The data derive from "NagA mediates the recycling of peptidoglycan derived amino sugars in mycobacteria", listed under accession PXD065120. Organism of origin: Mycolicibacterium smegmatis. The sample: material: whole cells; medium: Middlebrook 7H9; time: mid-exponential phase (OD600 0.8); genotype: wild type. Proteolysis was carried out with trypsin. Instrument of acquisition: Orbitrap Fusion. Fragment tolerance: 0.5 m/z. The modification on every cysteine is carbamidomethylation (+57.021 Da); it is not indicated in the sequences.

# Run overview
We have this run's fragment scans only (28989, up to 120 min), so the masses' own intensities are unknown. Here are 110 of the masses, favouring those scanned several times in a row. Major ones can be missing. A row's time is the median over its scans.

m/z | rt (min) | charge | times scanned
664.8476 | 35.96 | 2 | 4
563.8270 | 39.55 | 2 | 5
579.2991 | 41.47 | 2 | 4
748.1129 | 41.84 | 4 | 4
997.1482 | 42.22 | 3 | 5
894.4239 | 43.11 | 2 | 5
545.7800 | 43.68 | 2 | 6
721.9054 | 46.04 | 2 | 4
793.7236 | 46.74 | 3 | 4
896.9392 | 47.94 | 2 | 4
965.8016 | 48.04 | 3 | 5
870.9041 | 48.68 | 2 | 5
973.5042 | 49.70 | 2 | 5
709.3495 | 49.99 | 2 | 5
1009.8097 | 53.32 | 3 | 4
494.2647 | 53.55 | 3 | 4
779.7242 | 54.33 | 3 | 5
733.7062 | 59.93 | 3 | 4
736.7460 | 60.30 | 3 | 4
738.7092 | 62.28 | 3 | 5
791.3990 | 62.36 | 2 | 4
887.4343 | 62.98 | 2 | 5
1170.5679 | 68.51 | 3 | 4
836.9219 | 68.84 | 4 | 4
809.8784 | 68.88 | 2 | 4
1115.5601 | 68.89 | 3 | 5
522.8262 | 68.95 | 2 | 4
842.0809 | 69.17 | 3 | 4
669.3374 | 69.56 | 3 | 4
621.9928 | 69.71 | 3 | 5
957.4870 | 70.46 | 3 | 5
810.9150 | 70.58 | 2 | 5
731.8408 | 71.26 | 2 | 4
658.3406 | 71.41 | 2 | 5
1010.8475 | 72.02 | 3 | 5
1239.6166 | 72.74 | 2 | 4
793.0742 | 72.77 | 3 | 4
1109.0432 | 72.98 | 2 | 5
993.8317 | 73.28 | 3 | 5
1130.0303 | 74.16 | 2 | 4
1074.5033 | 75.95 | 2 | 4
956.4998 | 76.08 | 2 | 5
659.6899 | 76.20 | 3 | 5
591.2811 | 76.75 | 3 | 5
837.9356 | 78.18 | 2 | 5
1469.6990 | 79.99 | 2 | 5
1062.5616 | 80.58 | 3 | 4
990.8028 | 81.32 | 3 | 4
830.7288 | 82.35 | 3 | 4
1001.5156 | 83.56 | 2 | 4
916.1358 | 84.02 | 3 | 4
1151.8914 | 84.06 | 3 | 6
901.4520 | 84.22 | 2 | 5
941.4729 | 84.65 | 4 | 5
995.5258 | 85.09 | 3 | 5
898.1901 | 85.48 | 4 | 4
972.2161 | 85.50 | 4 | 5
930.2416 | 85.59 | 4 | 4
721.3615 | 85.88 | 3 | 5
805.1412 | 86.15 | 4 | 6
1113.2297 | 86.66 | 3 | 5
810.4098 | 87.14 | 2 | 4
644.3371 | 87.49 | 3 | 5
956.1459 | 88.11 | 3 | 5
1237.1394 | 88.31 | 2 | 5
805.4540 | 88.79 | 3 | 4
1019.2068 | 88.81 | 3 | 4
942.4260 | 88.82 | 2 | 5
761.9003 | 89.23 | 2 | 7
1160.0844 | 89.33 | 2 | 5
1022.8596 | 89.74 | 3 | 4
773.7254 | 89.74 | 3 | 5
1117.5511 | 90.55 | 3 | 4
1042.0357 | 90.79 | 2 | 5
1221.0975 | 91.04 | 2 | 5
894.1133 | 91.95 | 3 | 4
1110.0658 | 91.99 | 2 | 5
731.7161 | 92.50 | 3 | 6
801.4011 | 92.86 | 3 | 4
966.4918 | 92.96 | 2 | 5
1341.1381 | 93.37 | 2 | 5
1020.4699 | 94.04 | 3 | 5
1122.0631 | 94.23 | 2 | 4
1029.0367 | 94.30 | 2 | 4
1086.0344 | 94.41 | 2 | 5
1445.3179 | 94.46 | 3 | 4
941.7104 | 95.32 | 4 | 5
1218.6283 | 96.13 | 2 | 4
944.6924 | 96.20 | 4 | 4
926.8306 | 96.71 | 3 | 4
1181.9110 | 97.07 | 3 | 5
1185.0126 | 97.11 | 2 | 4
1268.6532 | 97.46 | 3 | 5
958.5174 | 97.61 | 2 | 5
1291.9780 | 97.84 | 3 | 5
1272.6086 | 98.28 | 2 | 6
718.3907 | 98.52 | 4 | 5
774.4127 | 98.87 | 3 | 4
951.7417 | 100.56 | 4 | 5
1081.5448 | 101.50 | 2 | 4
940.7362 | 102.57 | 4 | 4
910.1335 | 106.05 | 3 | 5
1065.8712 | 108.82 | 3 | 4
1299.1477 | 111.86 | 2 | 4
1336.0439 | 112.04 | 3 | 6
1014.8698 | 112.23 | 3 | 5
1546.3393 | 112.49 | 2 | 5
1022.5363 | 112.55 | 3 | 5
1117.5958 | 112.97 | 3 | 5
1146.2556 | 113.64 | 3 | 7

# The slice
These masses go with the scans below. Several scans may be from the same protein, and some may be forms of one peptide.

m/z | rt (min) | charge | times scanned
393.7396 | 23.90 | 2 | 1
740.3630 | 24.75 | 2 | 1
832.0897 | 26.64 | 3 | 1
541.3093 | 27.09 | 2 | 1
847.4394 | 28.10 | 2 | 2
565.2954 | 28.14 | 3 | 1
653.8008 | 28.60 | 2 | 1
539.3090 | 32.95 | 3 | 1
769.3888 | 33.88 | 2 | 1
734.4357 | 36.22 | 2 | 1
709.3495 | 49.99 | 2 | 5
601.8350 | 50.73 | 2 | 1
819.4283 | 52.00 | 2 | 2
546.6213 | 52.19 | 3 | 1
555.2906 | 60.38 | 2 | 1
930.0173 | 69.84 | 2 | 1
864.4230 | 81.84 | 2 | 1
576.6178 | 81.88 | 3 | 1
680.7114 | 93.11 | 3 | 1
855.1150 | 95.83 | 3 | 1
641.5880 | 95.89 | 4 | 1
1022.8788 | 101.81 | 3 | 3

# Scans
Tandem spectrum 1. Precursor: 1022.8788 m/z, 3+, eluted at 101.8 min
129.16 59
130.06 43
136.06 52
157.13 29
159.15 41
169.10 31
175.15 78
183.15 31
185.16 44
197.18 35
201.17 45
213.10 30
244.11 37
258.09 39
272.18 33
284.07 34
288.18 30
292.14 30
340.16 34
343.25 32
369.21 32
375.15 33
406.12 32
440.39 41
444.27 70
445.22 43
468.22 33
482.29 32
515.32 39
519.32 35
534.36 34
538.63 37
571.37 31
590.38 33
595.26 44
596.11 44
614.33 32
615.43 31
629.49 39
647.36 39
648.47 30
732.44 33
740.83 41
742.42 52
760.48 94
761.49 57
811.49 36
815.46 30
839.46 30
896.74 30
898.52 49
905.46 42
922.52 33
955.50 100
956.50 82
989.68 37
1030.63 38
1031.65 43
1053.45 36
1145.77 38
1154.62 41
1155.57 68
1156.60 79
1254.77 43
Assigned peaks:
y1 175.15
y5 614.33
y6 742.42
y8 898.52
y9 955.50
y11 1155.57
y12 1254.77
b4 534.36
b5 647.36
b6 760.48
b10 1156.60
y1-H2O 157.13
a3 343.25
Imm-Y 136.06
b6 isotope 761.49
Suggested sequence: KLEYLIPDALAQGADTLVSIGGVQSNHTR [90%]
Protein: 1-aminocyclopropane-1-carboxylate deaminase (MSMEG_6740, A0R710)

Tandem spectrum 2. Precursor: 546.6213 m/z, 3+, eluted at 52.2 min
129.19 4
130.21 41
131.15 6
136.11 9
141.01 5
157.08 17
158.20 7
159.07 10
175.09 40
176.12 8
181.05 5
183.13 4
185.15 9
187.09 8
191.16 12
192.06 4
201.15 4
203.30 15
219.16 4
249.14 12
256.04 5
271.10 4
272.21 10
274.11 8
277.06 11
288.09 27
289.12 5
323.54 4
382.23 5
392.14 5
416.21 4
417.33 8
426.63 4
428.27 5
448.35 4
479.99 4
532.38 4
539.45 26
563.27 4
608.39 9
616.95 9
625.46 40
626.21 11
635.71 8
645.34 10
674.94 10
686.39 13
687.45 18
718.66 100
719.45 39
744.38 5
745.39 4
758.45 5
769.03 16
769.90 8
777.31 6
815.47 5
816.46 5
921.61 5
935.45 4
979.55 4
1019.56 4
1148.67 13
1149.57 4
Assigned peaks:
y1 175.09
y2 288.09
y6 758.45
y7 921.61
y8²⁺ 539.45
y10²⁺ 625.46
y11²⁺ 674.94
y12²⁺ 718.66
y13²⁺ 769.03
b2 203.30
b9 979.55
y1-H2O 157.08
b2-H2O 185.15
b5-H2O 428.27
b3-H2O or b6-H2O²⁺ 272.21
Imm-Y 136.11
Suggested sequence: TTSVGDRYVLEELR [99%]
Protein: Phosphoglucosamine mutase (glmM, A0QSQ1)

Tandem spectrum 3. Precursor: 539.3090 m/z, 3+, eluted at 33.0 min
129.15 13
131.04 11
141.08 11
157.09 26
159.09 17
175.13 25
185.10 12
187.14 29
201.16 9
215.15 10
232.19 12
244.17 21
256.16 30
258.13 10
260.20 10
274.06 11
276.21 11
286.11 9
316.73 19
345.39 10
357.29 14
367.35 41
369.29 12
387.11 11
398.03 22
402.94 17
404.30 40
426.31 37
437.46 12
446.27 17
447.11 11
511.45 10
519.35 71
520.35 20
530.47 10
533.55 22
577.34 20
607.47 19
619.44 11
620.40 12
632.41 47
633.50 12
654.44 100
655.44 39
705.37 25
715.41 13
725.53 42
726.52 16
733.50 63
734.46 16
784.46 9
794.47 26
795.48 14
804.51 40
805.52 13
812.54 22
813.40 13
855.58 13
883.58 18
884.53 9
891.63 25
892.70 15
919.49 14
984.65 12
Assigned peaks:
y1 175.13
y2 276.21
y3 404.30
y4 519.35
y4²⁺ 260.20
y5 632.41
y5²⁺ 316.73
y6 733.50
y6²⁺ 367.35
y7 804.51
y7²⁺ 402.94
y8 891.63
y8²⁺ 446.27
b2 256.16
b3 369.29
b4 426.31
b6 654.44
b7 725.53
b8 812.54
b9 883.58
b10 984.65
y6-H2O 715.41
b8-H2O 794.47
a5 511.45
precursor-H2O³⁺ 533.55
y4 isotope 520.35
y5 isotope 633.50
b6 isotope 655.44
b7 isotope 726.52
y6 isotope 734.46
b8-H2O isotope 795.48
y7 isotope 805.52
b8 isotope 813.40
b9 isotope 884.53
y8 isotope 892.70
Suggested sequence: RVIGIDASATIDKTR [99%]
Protein: 1-aminocyclopropane-1-carboxylate deaminase (MSMEG_6740, A0R710)

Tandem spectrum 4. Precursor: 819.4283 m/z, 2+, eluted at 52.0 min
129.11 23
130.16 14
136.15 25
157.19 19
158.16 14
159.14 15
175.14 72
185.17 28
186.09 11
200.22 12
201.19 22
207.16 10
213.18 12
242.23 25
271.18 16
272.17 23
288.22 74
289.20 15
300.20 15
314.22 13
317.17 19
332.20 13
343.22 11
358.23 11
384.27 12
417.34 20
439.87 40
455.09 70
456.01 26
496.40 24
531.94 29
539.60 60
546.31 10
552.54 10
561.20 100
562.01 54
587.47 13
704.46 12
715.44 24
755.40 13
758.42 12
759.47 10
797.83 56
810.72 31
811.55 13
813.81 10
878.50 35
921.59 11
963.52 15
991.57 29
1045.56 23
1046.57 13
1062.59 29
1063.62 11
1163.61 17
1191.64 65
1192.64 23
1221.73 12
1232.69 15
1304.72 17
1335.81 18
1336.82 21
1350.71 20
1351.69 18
The same neutral mass as scan 2, in a different charge state and at about the same time. Shared peaks include that scan's y2, y6, y7 and y8²⁺.
Assigned peaks:
y2 288.22
y3 417.34
y4 546.31
y6 758.42
y7 921.59
y8²⁺ 539.60
b6 561.20
b11 1221.73
b12 1350.71
y1-H2O 157.19
y2-NH3 271.18
y10-NH3 1232.69
b2-H2O 185.17
b3-H2O 272.17
y1 or a2 175.14
precursor-H2O²⁺ 810.72
Imm-Y 136.15
b12 isotope 1351.69
Suggested sequence: TTSVGDRYVLEELR [99%]
Protein: Phosphoglucosamine mutase (glmM, A0QSQ1)

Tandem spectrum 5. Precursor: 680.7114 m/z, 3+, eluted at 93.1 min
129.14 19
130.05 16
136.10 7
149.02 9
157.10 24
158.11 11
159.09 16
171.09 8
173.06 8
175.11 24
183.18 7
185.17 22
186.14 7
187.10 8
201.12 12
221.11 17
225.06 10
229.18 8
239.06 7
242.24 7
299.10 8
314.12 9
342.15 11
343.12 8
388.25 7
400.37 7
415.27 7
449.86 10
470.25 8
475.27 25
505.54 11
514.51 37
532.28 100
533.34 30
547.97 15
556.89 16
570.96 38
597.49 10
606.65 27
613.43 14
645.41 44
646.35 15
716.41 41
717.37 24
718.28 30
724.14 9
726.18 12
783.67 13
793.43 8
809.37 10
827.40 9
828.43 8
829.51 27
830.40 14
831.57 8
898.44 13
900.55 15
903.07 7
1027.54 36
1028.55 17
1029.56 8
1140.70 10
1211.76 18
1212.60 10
Assigned peaks:
y1 175.11
y3²⁺ 159.09
y4 388.25
y5 475.27
y6 532.28
y7 645.41
y8 716.41
y9 829.51
y9²⁺ 415.27
y10 900.55
b2 157.10
b4 342.15
b6 613.43
b9 898.44
b9²⁺ 449.86
b10 1027.54
b10²⁺ 514.51
b11 1140.70
b11²⁺ 570.96
b12 1211.76
b12²⁺ 606.65
b16²⁺ 783.67
y2-NH3 229.18
y3-H2O 299.10
b8-H2O 809.37
b12-H2O²⁺ 597.49
a2 129.14
a5 470.25
b8 or b17²⁺ 827.40
y6 isotope 533.34
y7 isotope 646.35
y8 isotope 717.37
y9 isotope 830.40
b10 isotope 1028.55
b12 isotope 1212.60
Suggested sequence: GVANRDLTAELALALGSAAAR [99%]
Protein: Phosphoglucosamine mutase (glmM, A0QSQ1)

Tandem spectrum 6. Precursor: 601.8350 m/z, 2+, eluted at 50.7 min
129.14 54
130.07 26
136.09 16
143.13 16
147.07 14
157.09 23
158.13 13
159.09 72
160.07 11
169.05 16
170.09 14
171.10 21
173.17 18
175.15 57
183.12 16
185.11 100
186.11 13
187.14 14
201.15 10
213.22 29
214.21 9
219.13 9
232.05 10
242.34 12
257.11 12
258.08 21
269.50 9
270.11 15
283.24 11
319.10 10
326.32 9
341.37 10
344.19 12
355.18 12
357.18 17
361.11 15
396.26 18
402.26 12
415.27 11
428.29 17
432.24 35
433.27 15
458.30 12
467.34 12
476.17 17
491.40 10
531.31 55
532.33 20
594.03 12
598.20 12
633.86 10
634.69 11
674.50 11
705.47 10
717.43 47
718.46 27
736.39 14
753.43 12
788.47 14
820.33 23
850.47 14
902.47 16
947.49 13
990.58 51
Assigned peaks:
y1 147.07
y4 476.17
y7 705.47
y8 820.33
y9²⁺ 467.34
y10 990.58
b2 213.22
b3 270.11
y1-H2O 129.14
y3-H2O 357.18
a2 185.11
a4 355.18
y4-H2O or y9-H2O²⁺ 458.30
Suggested sequence: VIGIDASATIDK [99%]
Protein: 1-aminocyclopropane-1-carboxylate deaminase (MSMEG_6740, A0R710)

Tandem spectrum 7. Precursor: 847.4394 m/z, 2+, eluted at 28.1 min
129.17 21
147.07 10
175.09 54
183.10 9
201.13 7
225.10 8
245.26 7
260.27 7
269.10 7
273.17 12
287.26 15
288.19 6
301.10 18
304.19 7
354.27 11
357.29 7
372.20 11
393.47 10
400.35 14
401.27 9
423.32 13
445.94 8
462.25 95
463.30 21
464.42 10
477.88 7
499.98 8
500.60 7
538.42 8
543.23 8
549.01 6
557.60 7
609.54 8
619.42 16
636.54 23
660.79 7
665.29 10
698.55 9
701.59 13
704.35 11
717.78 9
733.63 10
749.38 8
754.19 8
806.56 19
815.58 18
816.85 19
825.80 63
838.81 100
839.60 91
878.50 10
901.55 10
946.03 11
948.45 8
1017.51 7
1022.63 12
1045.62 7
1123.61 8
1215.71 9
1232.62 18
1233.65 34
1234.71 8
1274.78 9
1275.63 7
Assigned peaks:
y1 175.09
y2 304.19
y4 462.25
y7 749.38
y10 1022.63
y11 1123.61
b3 357.29
b12 1232.62
b12-NH3 1215.71
a1 129.17
a5 543.23
precursor-H2O²⁺ 838.81
y4 isotope 463.30
Suggested sequence: RLSTITTATATDSAER [99%]
Protein: Phosphoglucosamine mutase (glmM, A0QSQ1)

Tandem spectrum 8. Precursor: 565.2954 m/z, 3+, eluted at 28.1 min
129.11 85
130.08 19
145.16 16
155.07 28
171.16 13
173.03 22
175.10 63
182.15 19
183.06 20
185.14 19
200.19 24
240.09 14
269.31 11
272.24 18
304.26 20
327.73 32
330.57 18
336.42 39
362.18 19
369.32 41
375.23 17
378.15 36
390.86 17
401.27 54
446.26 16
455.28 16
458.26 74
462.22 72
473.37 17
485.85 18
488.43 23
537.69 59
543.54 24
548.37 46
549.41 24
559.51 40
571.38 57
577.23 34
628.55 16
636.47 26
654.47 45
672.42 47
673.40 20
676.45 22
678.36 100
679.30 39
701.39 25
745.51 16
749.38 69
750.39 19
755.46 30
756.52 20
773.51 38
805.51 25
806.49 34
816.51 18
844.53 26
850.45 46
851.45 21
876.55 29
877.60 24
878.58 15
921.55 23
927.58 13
The same neutral mass as scan 7, at another charge and at about the same time. Shared peaks include scan 7's y1, y2, y4 and y7.
Assigned peaks:
y1 175.10
y2 304.26
y3 375.23
y4 462.22
y5 577.23
y6 678.36
y7 749.38
y8 850.45
y9 921.55
b4 458.26
b5 571.38
b6 672.42
b7 773.51
b8 844.53
b9²⁺ 473.37
b7-H2O 755.46
b9-H2O 927.58
a1 129.11
a7 745.51
b6 isotope 673.40
y6 isotope 679.30
y7 isotope 750.39
y8 isotope 851.45
Suggested sequence: RLSTITTATATDSAER [99%]
Protein: Phosphoglucosamine mutase (glmM, A0QSQ1)

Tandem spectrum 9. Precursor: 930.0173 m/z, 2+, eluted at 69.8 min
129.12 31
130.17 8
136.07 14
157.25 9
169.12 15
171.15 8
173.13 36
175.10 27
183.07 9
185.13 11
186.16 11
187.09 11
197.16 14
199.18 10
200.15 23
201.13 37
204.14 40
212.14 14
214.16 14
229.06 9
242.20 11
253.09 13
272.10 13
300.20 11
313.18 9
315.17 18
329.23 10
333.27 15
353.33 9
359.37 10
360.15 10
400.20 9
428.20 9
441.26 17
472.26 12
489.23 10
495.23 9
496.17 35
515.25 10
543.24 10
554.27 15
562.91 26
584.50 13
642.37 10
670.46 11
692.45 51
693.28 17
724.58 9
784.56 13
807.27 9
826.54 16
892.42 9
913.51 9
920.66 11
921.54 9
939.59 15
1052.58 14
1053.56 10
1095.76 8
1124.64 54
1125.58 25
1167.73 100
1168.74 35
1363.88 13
Assigned peaks:
y2 204.14
y3 333.27
y4 496.17
y6 692.45
y8 920.66
b3 272.10
b4 428.20
b6 670.46
b8 826.54
b9 939.59
b10 1052.58
b11 1167.73
b11²⁺ 584.50
b13 1363.88
y1-H2O 129.12
y3-H2O 315.17
b2-H2O 197.16
a6 642.37
a2 or y2-NH3 187.09
Imm-Y 136.07
y6 isotope 693.28
b10 isotope 1053.56
b11 isotope 1168.74
Suggested sequence: LTGRLEGVILDPVYEGK [99%]
Protein: 1-aminocyclopropane-1-carboxylate deaminase (MSMEG_6740, A0R710)

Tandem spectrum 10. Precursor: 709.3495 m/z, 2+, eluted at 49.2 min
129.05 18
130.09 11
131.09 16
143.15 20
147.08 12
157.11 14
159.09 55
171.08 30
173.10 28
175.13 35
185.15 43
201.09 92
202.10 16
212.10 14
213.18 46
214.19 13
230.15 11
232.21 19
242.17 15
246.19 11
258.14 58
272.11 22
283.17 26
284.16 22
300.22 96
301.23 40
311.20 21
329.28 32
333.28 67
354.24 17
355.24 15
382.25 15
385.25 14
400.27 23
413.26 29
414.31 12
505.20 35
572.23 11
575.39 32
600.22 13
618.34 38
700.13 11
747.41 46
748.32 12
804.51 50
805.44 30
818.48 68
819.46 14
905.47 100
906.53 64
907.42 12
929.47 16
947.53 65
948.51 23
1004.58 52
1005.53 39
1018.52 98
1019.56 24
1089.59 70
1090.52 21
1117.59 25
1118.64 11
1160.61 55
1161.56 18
Assigned peaks:
y1 175.13
y2 232.21
y3 333.28
y5 505.20
y6 618.34
y7 747.41
y8 818.48
y9 947.53
y10 1018.52
y11 1089.59
y12 1160.61
b2 159.09
b3 258.14
b4 329.28
b5 400.27
y1-H2O 157.11
y9-H2O 929.47
b4-H2O 311.20
b5-H2O 382.25
a2 131.09
a3 230.15
y7 isotope 748.32
y8 isotope 819.46
y9 isotope 948.51
y10 isotope 1019.56
y11 isotope 1090.52
y12 isotope 1161.56
Suggested sequence: SAVAAAEAELGDTGR [99%]
Protein: Phosphoglucosamine mutase (glmM, A0QSQ1)

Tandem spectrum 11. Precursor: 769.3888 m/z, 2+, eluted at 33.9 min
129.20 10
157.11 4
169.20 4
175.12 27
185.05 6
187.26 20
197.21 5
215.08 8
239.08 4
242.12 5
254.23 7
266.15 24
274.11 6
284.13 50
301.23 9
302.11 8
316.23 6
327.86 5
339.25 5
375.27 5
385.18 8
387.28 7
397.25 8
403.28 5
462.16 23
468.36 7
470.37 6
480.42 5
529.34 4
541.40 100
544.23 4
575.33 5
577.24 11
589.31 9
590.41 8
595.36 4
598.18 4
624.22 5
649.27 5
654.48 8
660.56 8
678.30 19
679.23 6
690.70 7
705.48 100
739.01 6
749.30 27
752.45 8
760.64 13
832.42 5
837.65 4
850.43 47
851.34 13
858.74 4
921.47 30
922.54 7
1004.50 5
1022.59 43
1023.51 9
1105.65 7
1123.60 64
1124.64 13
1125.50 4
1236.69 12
Against scan 7, the neutral mass is about 156.10 Da lighter. Recurring here: scan 7's y1, y4, y7, y10 and y11.
Assigned peaks:
y1 175.12
y4 462.16
y5 577.24
y6 678.30
y7 749.30
y8 850.43
y9 921.47
y10 1022.59
y11 1123.60
y12 1236.69
y1-H2O 157.11
y8-H2O 832.42
y10-H2O 1004.50
y11-H2O 1105.65
b3-H2O 284.13
b4-H2O 397.25
a3 274.11
a4 387.28
a6 589.31
precursor-H2O²⁺ 760.64
y6 isotope 679.23
y8 isotope 851.34
y9 isotope 922.54
y10 isotope 1023.51
y11 isotope 1124.64
Suggested sequence: LSTITTATATDSAER [99%]
Protein: Phosphoglucosamine mutase (glmM, A0QSQ1)

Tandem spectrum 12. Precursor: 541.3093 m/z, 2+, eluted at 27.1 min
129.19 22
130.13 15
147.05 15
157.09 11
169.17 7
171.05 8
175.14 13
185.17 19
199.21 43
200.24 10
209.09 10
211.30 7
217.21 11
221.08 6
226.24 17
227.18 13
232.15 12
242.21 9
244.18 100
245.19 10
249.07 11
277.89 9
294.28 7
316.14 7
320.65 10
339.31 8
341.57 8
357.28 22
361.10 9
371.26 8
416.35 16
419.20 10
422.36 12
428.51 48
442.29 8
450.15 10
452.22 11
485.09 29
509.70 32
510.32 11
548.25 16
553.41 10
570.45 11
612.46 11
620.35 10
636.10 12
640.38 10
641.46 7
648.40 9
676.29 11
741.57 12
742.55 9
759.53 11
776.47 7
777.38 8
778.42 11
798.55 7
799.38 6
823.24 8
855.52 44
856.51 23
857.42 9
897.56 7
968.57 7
Assigned peaks:
y1 175.14
y2 232.15
y4 416.35
y5 553.41
y6 640.38
y7 741.57
y7²⁺ 371.26
y8 798.55
y9 855.52
y9²⁺ 428.51
y10 968.57
y10²⁺ 485.09
b2 227.18
b5 442.29
y1-H2O 157.09
b7-H2O 648.40
a2 199.21
y9 isotope 856.51
Suggested sequence: LLGGTSHALGR [99%]
Protein: Protein PhoH2 (phoH2, A0R2V5)

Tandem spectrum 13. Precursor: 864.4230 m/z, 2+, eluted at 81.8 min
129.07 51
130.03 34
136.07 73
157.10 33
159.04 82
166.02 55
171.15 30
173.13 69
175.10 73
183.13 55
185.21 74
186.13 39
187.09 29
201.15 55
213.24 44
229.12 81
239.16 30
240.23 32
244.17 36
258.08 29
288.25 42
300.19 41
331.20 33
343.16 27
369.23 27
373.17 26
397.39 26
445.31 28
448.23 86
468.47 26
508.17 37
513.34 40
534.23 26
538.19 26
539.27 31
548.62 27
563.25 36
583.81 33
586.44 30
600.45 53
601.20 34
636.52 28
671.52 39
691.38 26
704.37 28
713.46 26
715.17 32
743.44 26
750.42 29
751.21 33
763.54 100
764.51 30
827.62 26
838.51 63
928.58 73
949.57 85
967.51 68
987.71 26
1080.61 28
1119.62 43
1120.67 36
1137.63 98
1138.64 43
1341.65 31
Assigned peaks:
y1 175.10
y3 448.23
y4 563.25
y5 691.38
y6 838.51
y7 967.51
y8 1080.61
y9 1137.63
y11 1341.65
y11²⁺ 671.52
y12²⁺ 715.17
y13²⁺ 750.42
b2 229.12
b3 300.19
y1-H2O 157.10
y2-H2O 343.16
b4-H2O 369.23
b8-H2O 743.44
a2 201.15
Imm-W 159.04
y9 isotope 1138.64
Suggested sequence: LDASGFGIEFKDSWR [99%]
Protein: 1-aminocyclopropane-1-carboxylate deaminase (MSMEG_6740, A0R710)

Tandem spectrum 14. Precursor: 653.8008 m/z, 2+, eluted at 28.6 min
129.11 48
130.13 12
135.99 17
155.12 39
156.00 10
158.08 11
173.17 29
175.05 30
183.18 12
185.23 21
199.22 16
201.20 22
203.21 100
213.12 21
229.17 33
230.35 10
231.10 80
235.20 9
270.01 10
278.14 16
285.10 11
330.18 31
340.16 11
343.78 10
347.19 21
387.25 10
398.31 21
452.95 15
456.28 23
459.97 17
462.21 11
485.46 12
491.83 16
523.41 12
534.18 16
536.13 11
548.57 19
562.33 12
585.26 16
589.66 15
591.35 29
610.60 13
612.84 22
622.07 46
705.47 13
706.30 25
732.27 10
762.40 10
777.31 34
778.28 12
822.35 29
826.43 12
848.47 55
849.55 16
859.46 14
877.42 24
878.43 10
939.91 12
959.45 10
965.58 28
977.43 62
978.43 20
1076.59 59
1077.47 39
Assigned peaks:
y1 175.05
y3 347.19
y4 462.21
y5 591.35
y6 706.30
y7 777.31
y8 848.47
y9 977.43
y10 1076.59
b2 231.10
b3 330.18
y1-NH3 158.08
y2-NH3 229.17
y9-H2O 959.45
b2-H2O 213.12
a2 203.21
y7 isotope 778.28
y8 isotope 849.55
y9 isotope 978.43
y10 isotope 1077.47
Suggested sequence: VMVEAADEDTAR [99%]
Protein: Phosphoglucosamine mutase (glmM, A0QSQ1)

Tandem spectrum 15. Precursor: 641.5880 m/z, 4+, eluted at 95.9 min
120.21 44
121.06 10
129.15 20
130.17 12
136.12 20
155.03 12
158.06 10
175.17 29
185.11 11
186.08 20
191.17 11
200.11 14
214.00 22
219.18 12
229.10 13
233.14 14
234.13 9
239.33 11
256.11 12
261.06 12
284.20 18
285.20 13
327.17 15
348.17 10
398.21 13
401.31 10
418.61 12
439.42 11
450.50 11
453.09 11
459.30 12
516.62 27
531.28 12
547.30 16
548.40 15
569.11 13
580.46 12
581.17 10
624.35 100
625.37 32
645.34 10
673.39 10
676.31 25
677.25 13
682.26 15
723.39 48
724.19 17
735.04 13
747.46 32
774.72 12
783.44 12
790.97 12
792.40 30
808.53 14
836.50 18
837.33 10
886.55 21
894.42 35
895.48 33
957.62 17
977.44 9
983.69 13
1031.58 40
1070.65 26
Assigned peaks:
y1 175.17
y5 547.30
y6 676.31
y7 747.46
y8 894.42
y9 1031.58
y14²⁺ 790.97
b2 256.11
b6 624.35
b7 723.39
b8 836.50
b9 983.69
y1-NH3 158.06
a8 808.53
Imm-F 120.21
Imm-Y 136.12
b6 isotope 625.37
y6 isotope 677.25
b8 isotope 837.33
Suggested sequence: VRPGVDVLFLDTGYHFAETIGTR [99%]
Protein: Adenosine 5'-phosphosulfate reductase (cysH, A0R0W2)

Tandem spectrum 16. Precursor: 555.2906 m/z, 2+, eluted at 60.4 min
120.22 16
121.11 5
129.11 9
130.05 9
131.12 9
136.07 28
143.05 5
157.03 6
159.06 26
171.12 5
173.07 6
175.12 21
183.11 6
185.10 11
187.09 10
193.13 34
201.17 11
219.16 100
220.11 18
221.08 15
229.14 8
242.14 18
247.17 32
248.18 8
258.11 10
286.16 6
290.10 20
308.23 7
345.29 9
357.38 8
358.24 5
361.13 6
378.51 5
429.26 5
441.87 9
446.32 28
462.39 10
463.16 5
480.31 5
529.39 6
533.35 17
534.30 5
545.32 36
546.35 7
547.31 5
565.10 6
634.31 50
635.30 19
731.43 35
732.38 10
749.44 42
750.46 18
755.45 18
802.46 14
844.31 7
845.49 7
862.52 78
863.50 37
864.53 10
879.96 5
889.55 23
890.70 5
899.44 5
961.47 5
Assigned peaks:
y1 175.12
y3 345.29
y4 446.32
y5 545.32
y6 731.43
y7 802.46
y8 889.55
b2 221.08
b3 308.23
b5 565.10
y1-H2O 157.03
y4-NH3 429.26
y6-H2O²⁺ 357.38
b3-H2O 290.10
b4-H2O 361.13
a2 193.13
Imm-Y 136.07
Imm-W 159.06
y6 isotope 732.38
y8 isotope 890.70
Suggested sequence: GYSAWVTGIR [99%]
Protein: Adenosine 5'-phosphosulfate reductase (cysH, A0R0W2)

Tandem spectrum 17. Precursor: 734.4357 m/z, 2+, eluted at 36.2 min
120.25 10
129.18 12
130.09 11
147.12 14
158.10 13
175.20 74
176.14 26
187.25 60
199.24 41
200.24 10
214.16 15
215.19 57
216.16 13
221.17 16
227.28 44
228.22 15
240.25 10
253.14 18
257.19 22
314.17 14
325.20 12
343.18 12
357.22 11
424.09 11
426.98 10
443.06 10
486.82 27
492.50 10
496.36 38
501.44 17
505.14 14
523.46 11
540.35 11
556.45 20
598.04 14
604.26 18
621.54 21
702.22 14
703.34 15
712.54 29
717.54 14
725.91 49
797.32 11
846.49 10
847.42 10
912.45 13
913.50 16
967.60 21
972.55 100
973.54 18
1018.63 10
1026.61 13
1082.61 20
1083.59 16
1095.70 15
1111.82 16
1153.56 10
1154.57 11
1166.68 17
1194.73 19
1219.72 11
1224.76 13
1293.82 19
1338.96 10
Assigned peaks:
y1 175.20
y4 501.44
y9 972.55
y9²⁺ 486.82
y11²⁺ 621.54
b2 227.28
b4 496.36
b9 967.60
b10 1095.70
b11 1194.73
b11²⁺ 598.04
b12 1293.82
y1-NH3 158.10
y2-NH3 257.19
y11-NH3 1224.76
a2 199.24
precursor-H2O²⁺ 725.91
y9 isotope 973.54
Suggested sequence: ILLRPSGTEQVVR [99%]
Protein: Phosphoglucosamine mutase (glmM, A0QSQ1)

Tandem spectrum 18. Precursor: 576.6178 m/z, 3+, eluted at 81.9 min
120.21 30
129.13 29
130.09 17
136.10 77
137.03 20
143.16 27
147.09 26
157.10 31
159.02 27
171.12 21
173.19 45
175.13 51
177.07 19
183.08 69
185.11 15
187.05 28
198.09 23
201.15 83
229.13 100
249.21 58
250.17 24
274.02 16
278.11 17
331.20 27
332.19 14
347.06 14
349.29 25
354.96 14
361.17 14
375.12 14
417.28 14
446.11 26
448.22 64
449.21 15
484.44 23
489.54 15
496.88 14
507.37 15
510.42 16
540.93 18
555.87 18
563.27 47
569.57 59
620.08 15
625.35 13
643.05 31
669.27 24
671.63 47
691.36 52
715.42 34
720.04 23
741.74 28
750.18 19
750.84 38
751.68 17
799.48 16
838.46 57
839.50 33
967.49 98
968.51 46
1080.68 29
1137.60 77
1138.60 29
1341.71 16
Same neutral mass as scan 13, at another charge and at about the same time. The peaks in common include scan 13's y5, y6, y7, y8, y9, y11, y11²⁺ and y13²⁺.
Assigned peaks:
y1 175.13
y2 361.17
y3 448.22
y4 563.27
y5 691.36
y6 838.46
y7 967.49
y7²⁺ 484.44
y8 1080.68
y8²⁺ 540.93
y9 1137.60
y9²⁺ 569.57
y10²⁺ 643.05
y11 1341.71
y11²⁺ 671.63
y13²⁺ 750.84
b2 229.13
b9²⁺ 446.11
y1-H2O 157.10
b10-H2O²⁺ 510.42
a2 201.15
Imm-F 120.21
Imm-W 159.02
y3 isotope 449.21
y6 isotope 839.50
y7 isotope 968.51
y9 isotope 1138.60
Suggested sequence: LDASGFGIEFKDSWR [99%]
Protein: 1-aminocyclopropane-1-carboxylate deaminase (MSMEG_6740, A0R710)

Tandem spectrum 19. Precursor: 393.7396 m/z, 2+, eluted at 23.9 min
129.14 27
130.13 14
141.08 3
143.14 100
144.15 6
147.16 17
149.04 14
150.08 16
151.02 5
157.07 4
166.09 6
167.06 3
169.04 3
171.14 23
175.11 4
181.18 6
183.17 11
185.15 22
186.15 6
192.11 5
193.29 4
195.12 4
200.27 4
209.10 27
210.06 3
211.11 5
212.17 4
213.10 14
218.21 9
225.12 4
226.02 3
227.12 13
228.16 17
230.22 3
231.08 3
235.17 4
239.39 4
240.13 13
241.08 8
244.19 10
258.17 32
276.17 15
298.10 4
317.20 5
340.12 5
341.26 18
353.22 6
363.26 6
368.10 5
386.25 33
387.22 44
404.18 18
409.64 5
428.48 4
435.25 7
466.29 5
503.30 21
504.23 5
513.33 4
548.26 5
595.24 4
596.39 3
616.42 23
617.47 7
Assigned peaks:
y1 147.16
y2 276.17
y3 404.18
y4 503.30
y5 616.42
b2 171.14
y1-H2O 129.14
y2-H2O 258.17
y3-H2O 386.25
y3-NH3 387.22
a2 143.14
y4 isotope 504.23
y5 isotope 617.47
Suggested sequence: AVLVQEK [99%]
Protein: 1-aminocyclopropane-1-carboxylate deaminase (MSMEG_6740, A0R710)

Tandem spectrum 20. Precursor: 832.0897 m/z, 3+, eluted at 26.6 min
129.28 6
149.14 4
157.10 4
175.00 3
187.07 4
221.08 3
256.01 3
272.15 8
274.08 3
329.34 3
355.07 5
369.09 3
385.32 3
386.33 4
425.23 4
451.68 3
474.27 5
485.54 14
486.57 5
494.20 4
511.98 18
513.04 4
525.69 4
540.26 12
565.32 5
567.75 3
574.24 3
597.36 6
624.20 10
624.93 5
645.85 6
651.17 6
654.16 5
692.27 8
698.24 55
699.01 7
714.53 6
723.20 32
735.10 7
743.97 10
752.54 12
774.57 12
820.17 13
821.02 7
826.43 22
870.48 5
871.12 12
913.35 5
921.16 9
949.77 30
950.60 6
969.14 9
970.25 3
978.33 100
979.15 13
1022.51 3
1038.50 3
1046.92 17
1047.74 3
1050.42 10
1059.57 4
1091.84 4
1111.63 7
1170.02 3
Assigned peaks:
y1 175.00
y2 272.15
y4 565.32
y13²⁺ 723.20
y15²⁺ 820.17
y16²⁺ 870.48
y17²⁺ 921.16
y18²⁺ 949.77
y19²⁺ 978.33
y20²⁺ 1046.92
y20³⁺ 698.24
b2 187.07
b3 274.08
b5 540.26
b6 597.36
b7 654.16
b10 913.35
b11 1050.42
b12²⁺ 574.24
b16²⁺ 774.57
y1-H2O 157.10
y9-NH3 1059.57
y19-H2O²⁺ 969.14
b3-H2O 256.01
precursor-H2O³⁺ 826.43
Suggested sequence: DASEHGGTTGHPATVEVAVIHRPR [99%]
Protein: 8-oxo-(d)GTP phosphatase (mutT1, A0QUZ2)

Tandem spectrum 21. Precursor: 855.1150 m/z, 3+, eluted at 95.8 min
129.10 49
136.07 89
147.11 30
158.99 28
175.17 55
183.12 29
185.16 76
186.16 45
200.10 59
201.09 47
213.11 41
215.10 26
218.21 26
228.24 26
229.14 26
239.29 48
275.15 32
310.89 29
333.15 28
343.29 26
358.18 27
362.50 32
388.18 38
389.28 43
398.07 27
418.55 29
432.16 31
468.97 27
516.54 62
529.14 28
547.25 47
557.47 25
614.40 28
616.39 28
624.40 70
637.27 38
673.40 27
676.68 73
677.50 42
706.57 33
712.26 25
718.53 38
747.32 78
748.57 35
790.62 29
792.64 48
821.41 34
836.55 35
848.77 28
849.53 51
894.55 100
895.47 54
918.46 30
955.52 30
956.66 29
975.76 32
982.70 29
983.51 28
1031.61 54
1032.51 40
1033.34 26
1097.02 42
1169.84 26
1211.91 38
Same neutral mass as scan 15, in a different charge state and at about the same time. Shared peaks include that scan's b6, b8, y1, y5, y7, y8 and y9.
Assigned peaks:
y1 175.17
y3 333.15
y5 547.25
y7 747.32
y8 894.55
y9 1031.61
y9²⁺ 516.54
y16³⁺ 614.40
b6 624.40
b7²⁺ 362.50
b8 836.55
b11 1211.91
b15³⁺ 557.47
b18³⁺ 673.40
a2 228.24
precursor-H2O³⁺ 849.53
Imm-Y 136.07
y8 isotope 895.47
y9 isotope 1032.51
Suggested sequence: VRPGVDVLFLDTGYHFAETIGTR [99%]
Protein: Adenosine 5'-phosphosulfate reductase (cysH, A0R0W2)

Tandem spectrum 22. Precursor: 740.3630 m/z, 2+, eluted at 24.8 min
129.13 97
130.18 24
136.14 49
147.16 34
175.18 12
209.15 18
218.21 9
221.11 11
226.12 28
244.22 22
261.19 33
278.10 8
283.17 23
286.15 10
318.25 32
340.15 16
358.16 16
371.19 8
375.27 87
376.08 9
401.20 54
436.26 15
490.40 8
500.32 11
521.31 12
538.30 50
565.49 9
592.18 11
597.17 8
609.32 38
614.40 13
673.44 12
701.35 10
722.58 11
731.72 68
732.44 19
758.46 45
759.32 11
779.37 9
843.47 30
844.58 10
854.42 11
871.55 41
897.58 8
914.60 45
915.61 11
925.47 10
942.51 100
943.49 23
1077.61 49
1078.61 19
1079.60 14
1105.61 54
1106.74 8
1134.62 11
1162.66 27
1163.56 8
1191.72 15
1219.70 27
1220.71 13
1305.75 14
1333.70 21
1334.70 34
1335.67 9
Assigned peaks:
y1 147.16
y2 261.19
y3 318.25
y4 375.27
y5 538.30
y6 609.32
y7 722.58
y8 779.37
y11 1079.60
b2 286.15
b3 401.20
b4 500.32
b5 614.40
b6 701.35
b7 758.46
b8 871.55
b8²⁺ 436.26
b9 942.51
b10 1105.61
b11 1162.66
b12 1219.70
b13 1333.70
y2-NH3 244.22
y4-NH3 358.16
y5-NH3 521.31
b8-NH3 854.42
b9-NH3 925.47
a1 129.13
a6 673.44
a8 843.47
a11 1134.62
precursor-H2O²⁺ 731.72
Imm-Y 136.14
y4 isotope 376.08
b7 isotope 759.32
b9 isotope 943.49
b10 isotope 1106.74
b11 isotope 1163.56
b12 isotope 1220.71
Suggested sequence: REDVNSGLAYGGNK [99%]
Protein: 1-aminocyclopropane-1-carboxylate deaminase (MSMEG_6740, A0R710)

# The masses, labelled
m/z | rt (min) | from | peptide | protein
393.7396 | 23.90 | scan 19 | AVLVQEK | 1-aminocyclopropane-1-carboxylate deaminase (A0R710)
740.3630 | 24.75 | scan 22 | REDVNSGLAYGGNK | 1-aminocyclopropane-1-carboxylate deaminase (A0R710)
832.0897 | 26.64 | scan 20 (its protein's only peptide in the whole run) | DASEHGGTTGHPATVEVAVIHRPR | mutT1 (rests on one peptide)
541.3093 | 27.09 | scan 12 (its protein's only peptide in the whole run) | LLGGTSHALGR | phoH2 (rests on one peptide)
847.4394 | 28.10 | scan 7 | RLSTITTATATDSAER | glmM
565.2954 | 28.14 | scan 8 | RLSTITTATATDSAER | glmM
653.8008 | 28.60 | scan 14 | VMVEAADEDTAR | glmM
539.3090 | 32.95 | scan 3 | RVIGIDASATIDKTR | 1-aminocyclopropane-1-carboxylate deaminase (A0R710)
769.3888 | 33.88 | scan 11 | LSTITTATATDSAER | glmM
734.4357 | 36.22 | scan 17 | ILLRPSGTEQVVR | glmM
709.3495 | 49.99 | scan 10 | SAVAAAEAELGDTGR | glmM
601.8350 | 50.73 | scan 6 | VIGIDASATIDK | 1-aminocyclopropane-1-carboxylate deaminase (A0R710)
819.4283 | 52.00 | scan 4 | TTSVGDRYVLEELR | glmM
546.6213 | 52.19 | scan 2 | TTSVGDRYVLEELR | glmM
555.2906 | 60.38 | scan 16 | GYSAWVTGIR | cysH
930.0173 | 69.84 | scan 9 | LTGRLEGVILDPVYEGK | 1-aminocyclopropane-1-carboxylate deaminase (A0R710)
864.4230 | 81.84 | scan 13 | LDASGFGIEFKDSWR | 1-aminocyclopropane-1-carboxylate deaminase (A0R710)
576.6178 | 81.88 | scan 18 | LDASGFGIEFKDSWR | 1-aminocyclopropane-1-carboxylate deaminase (A0R710)
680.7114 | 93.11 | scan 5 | GVANRDLTAELALALGSAAAR | glmM
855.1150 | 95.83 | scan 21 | VRPGVDVLFLDTGYHFAETIGTR | cysH
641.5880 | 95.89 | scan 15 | VRPGVDVLFLDTGYHFAETIGTR | cysH
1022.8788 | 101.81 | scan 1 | KLEYLIPDALAQGADTLVSIGGVQSNHTR | 1-aminocyclopropane-1-carboxylate deaminase (A0R710)

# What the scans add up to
- Scans 1, 3, 6, 9, 13, 18, 19 and 22: 7 peptides of 1-aminocyclopropane-1-carboxylate deaminase (MSMEG_6740, A0R710). These scans cover residues 37-50, 53-81, 94-100, 127-141, 217-231 and 280-296 of its 334 residues.
- Scans 2, 4, 5, 7, 8, 10, 11, 14 and 17: 7 peptides of Phosphoglucosamine mutase (glmM, A0QSQ1). These scans cover residues 12-48, 311-324 and 400-439 of its 453 residues.
- Scans 15, 16 and 21: 2 peptides of Adenosine 5'-phosphosulfate reductase (cysH, A0R0W2). These scans cover residues 61-83 and 137-146 of its 236 residues.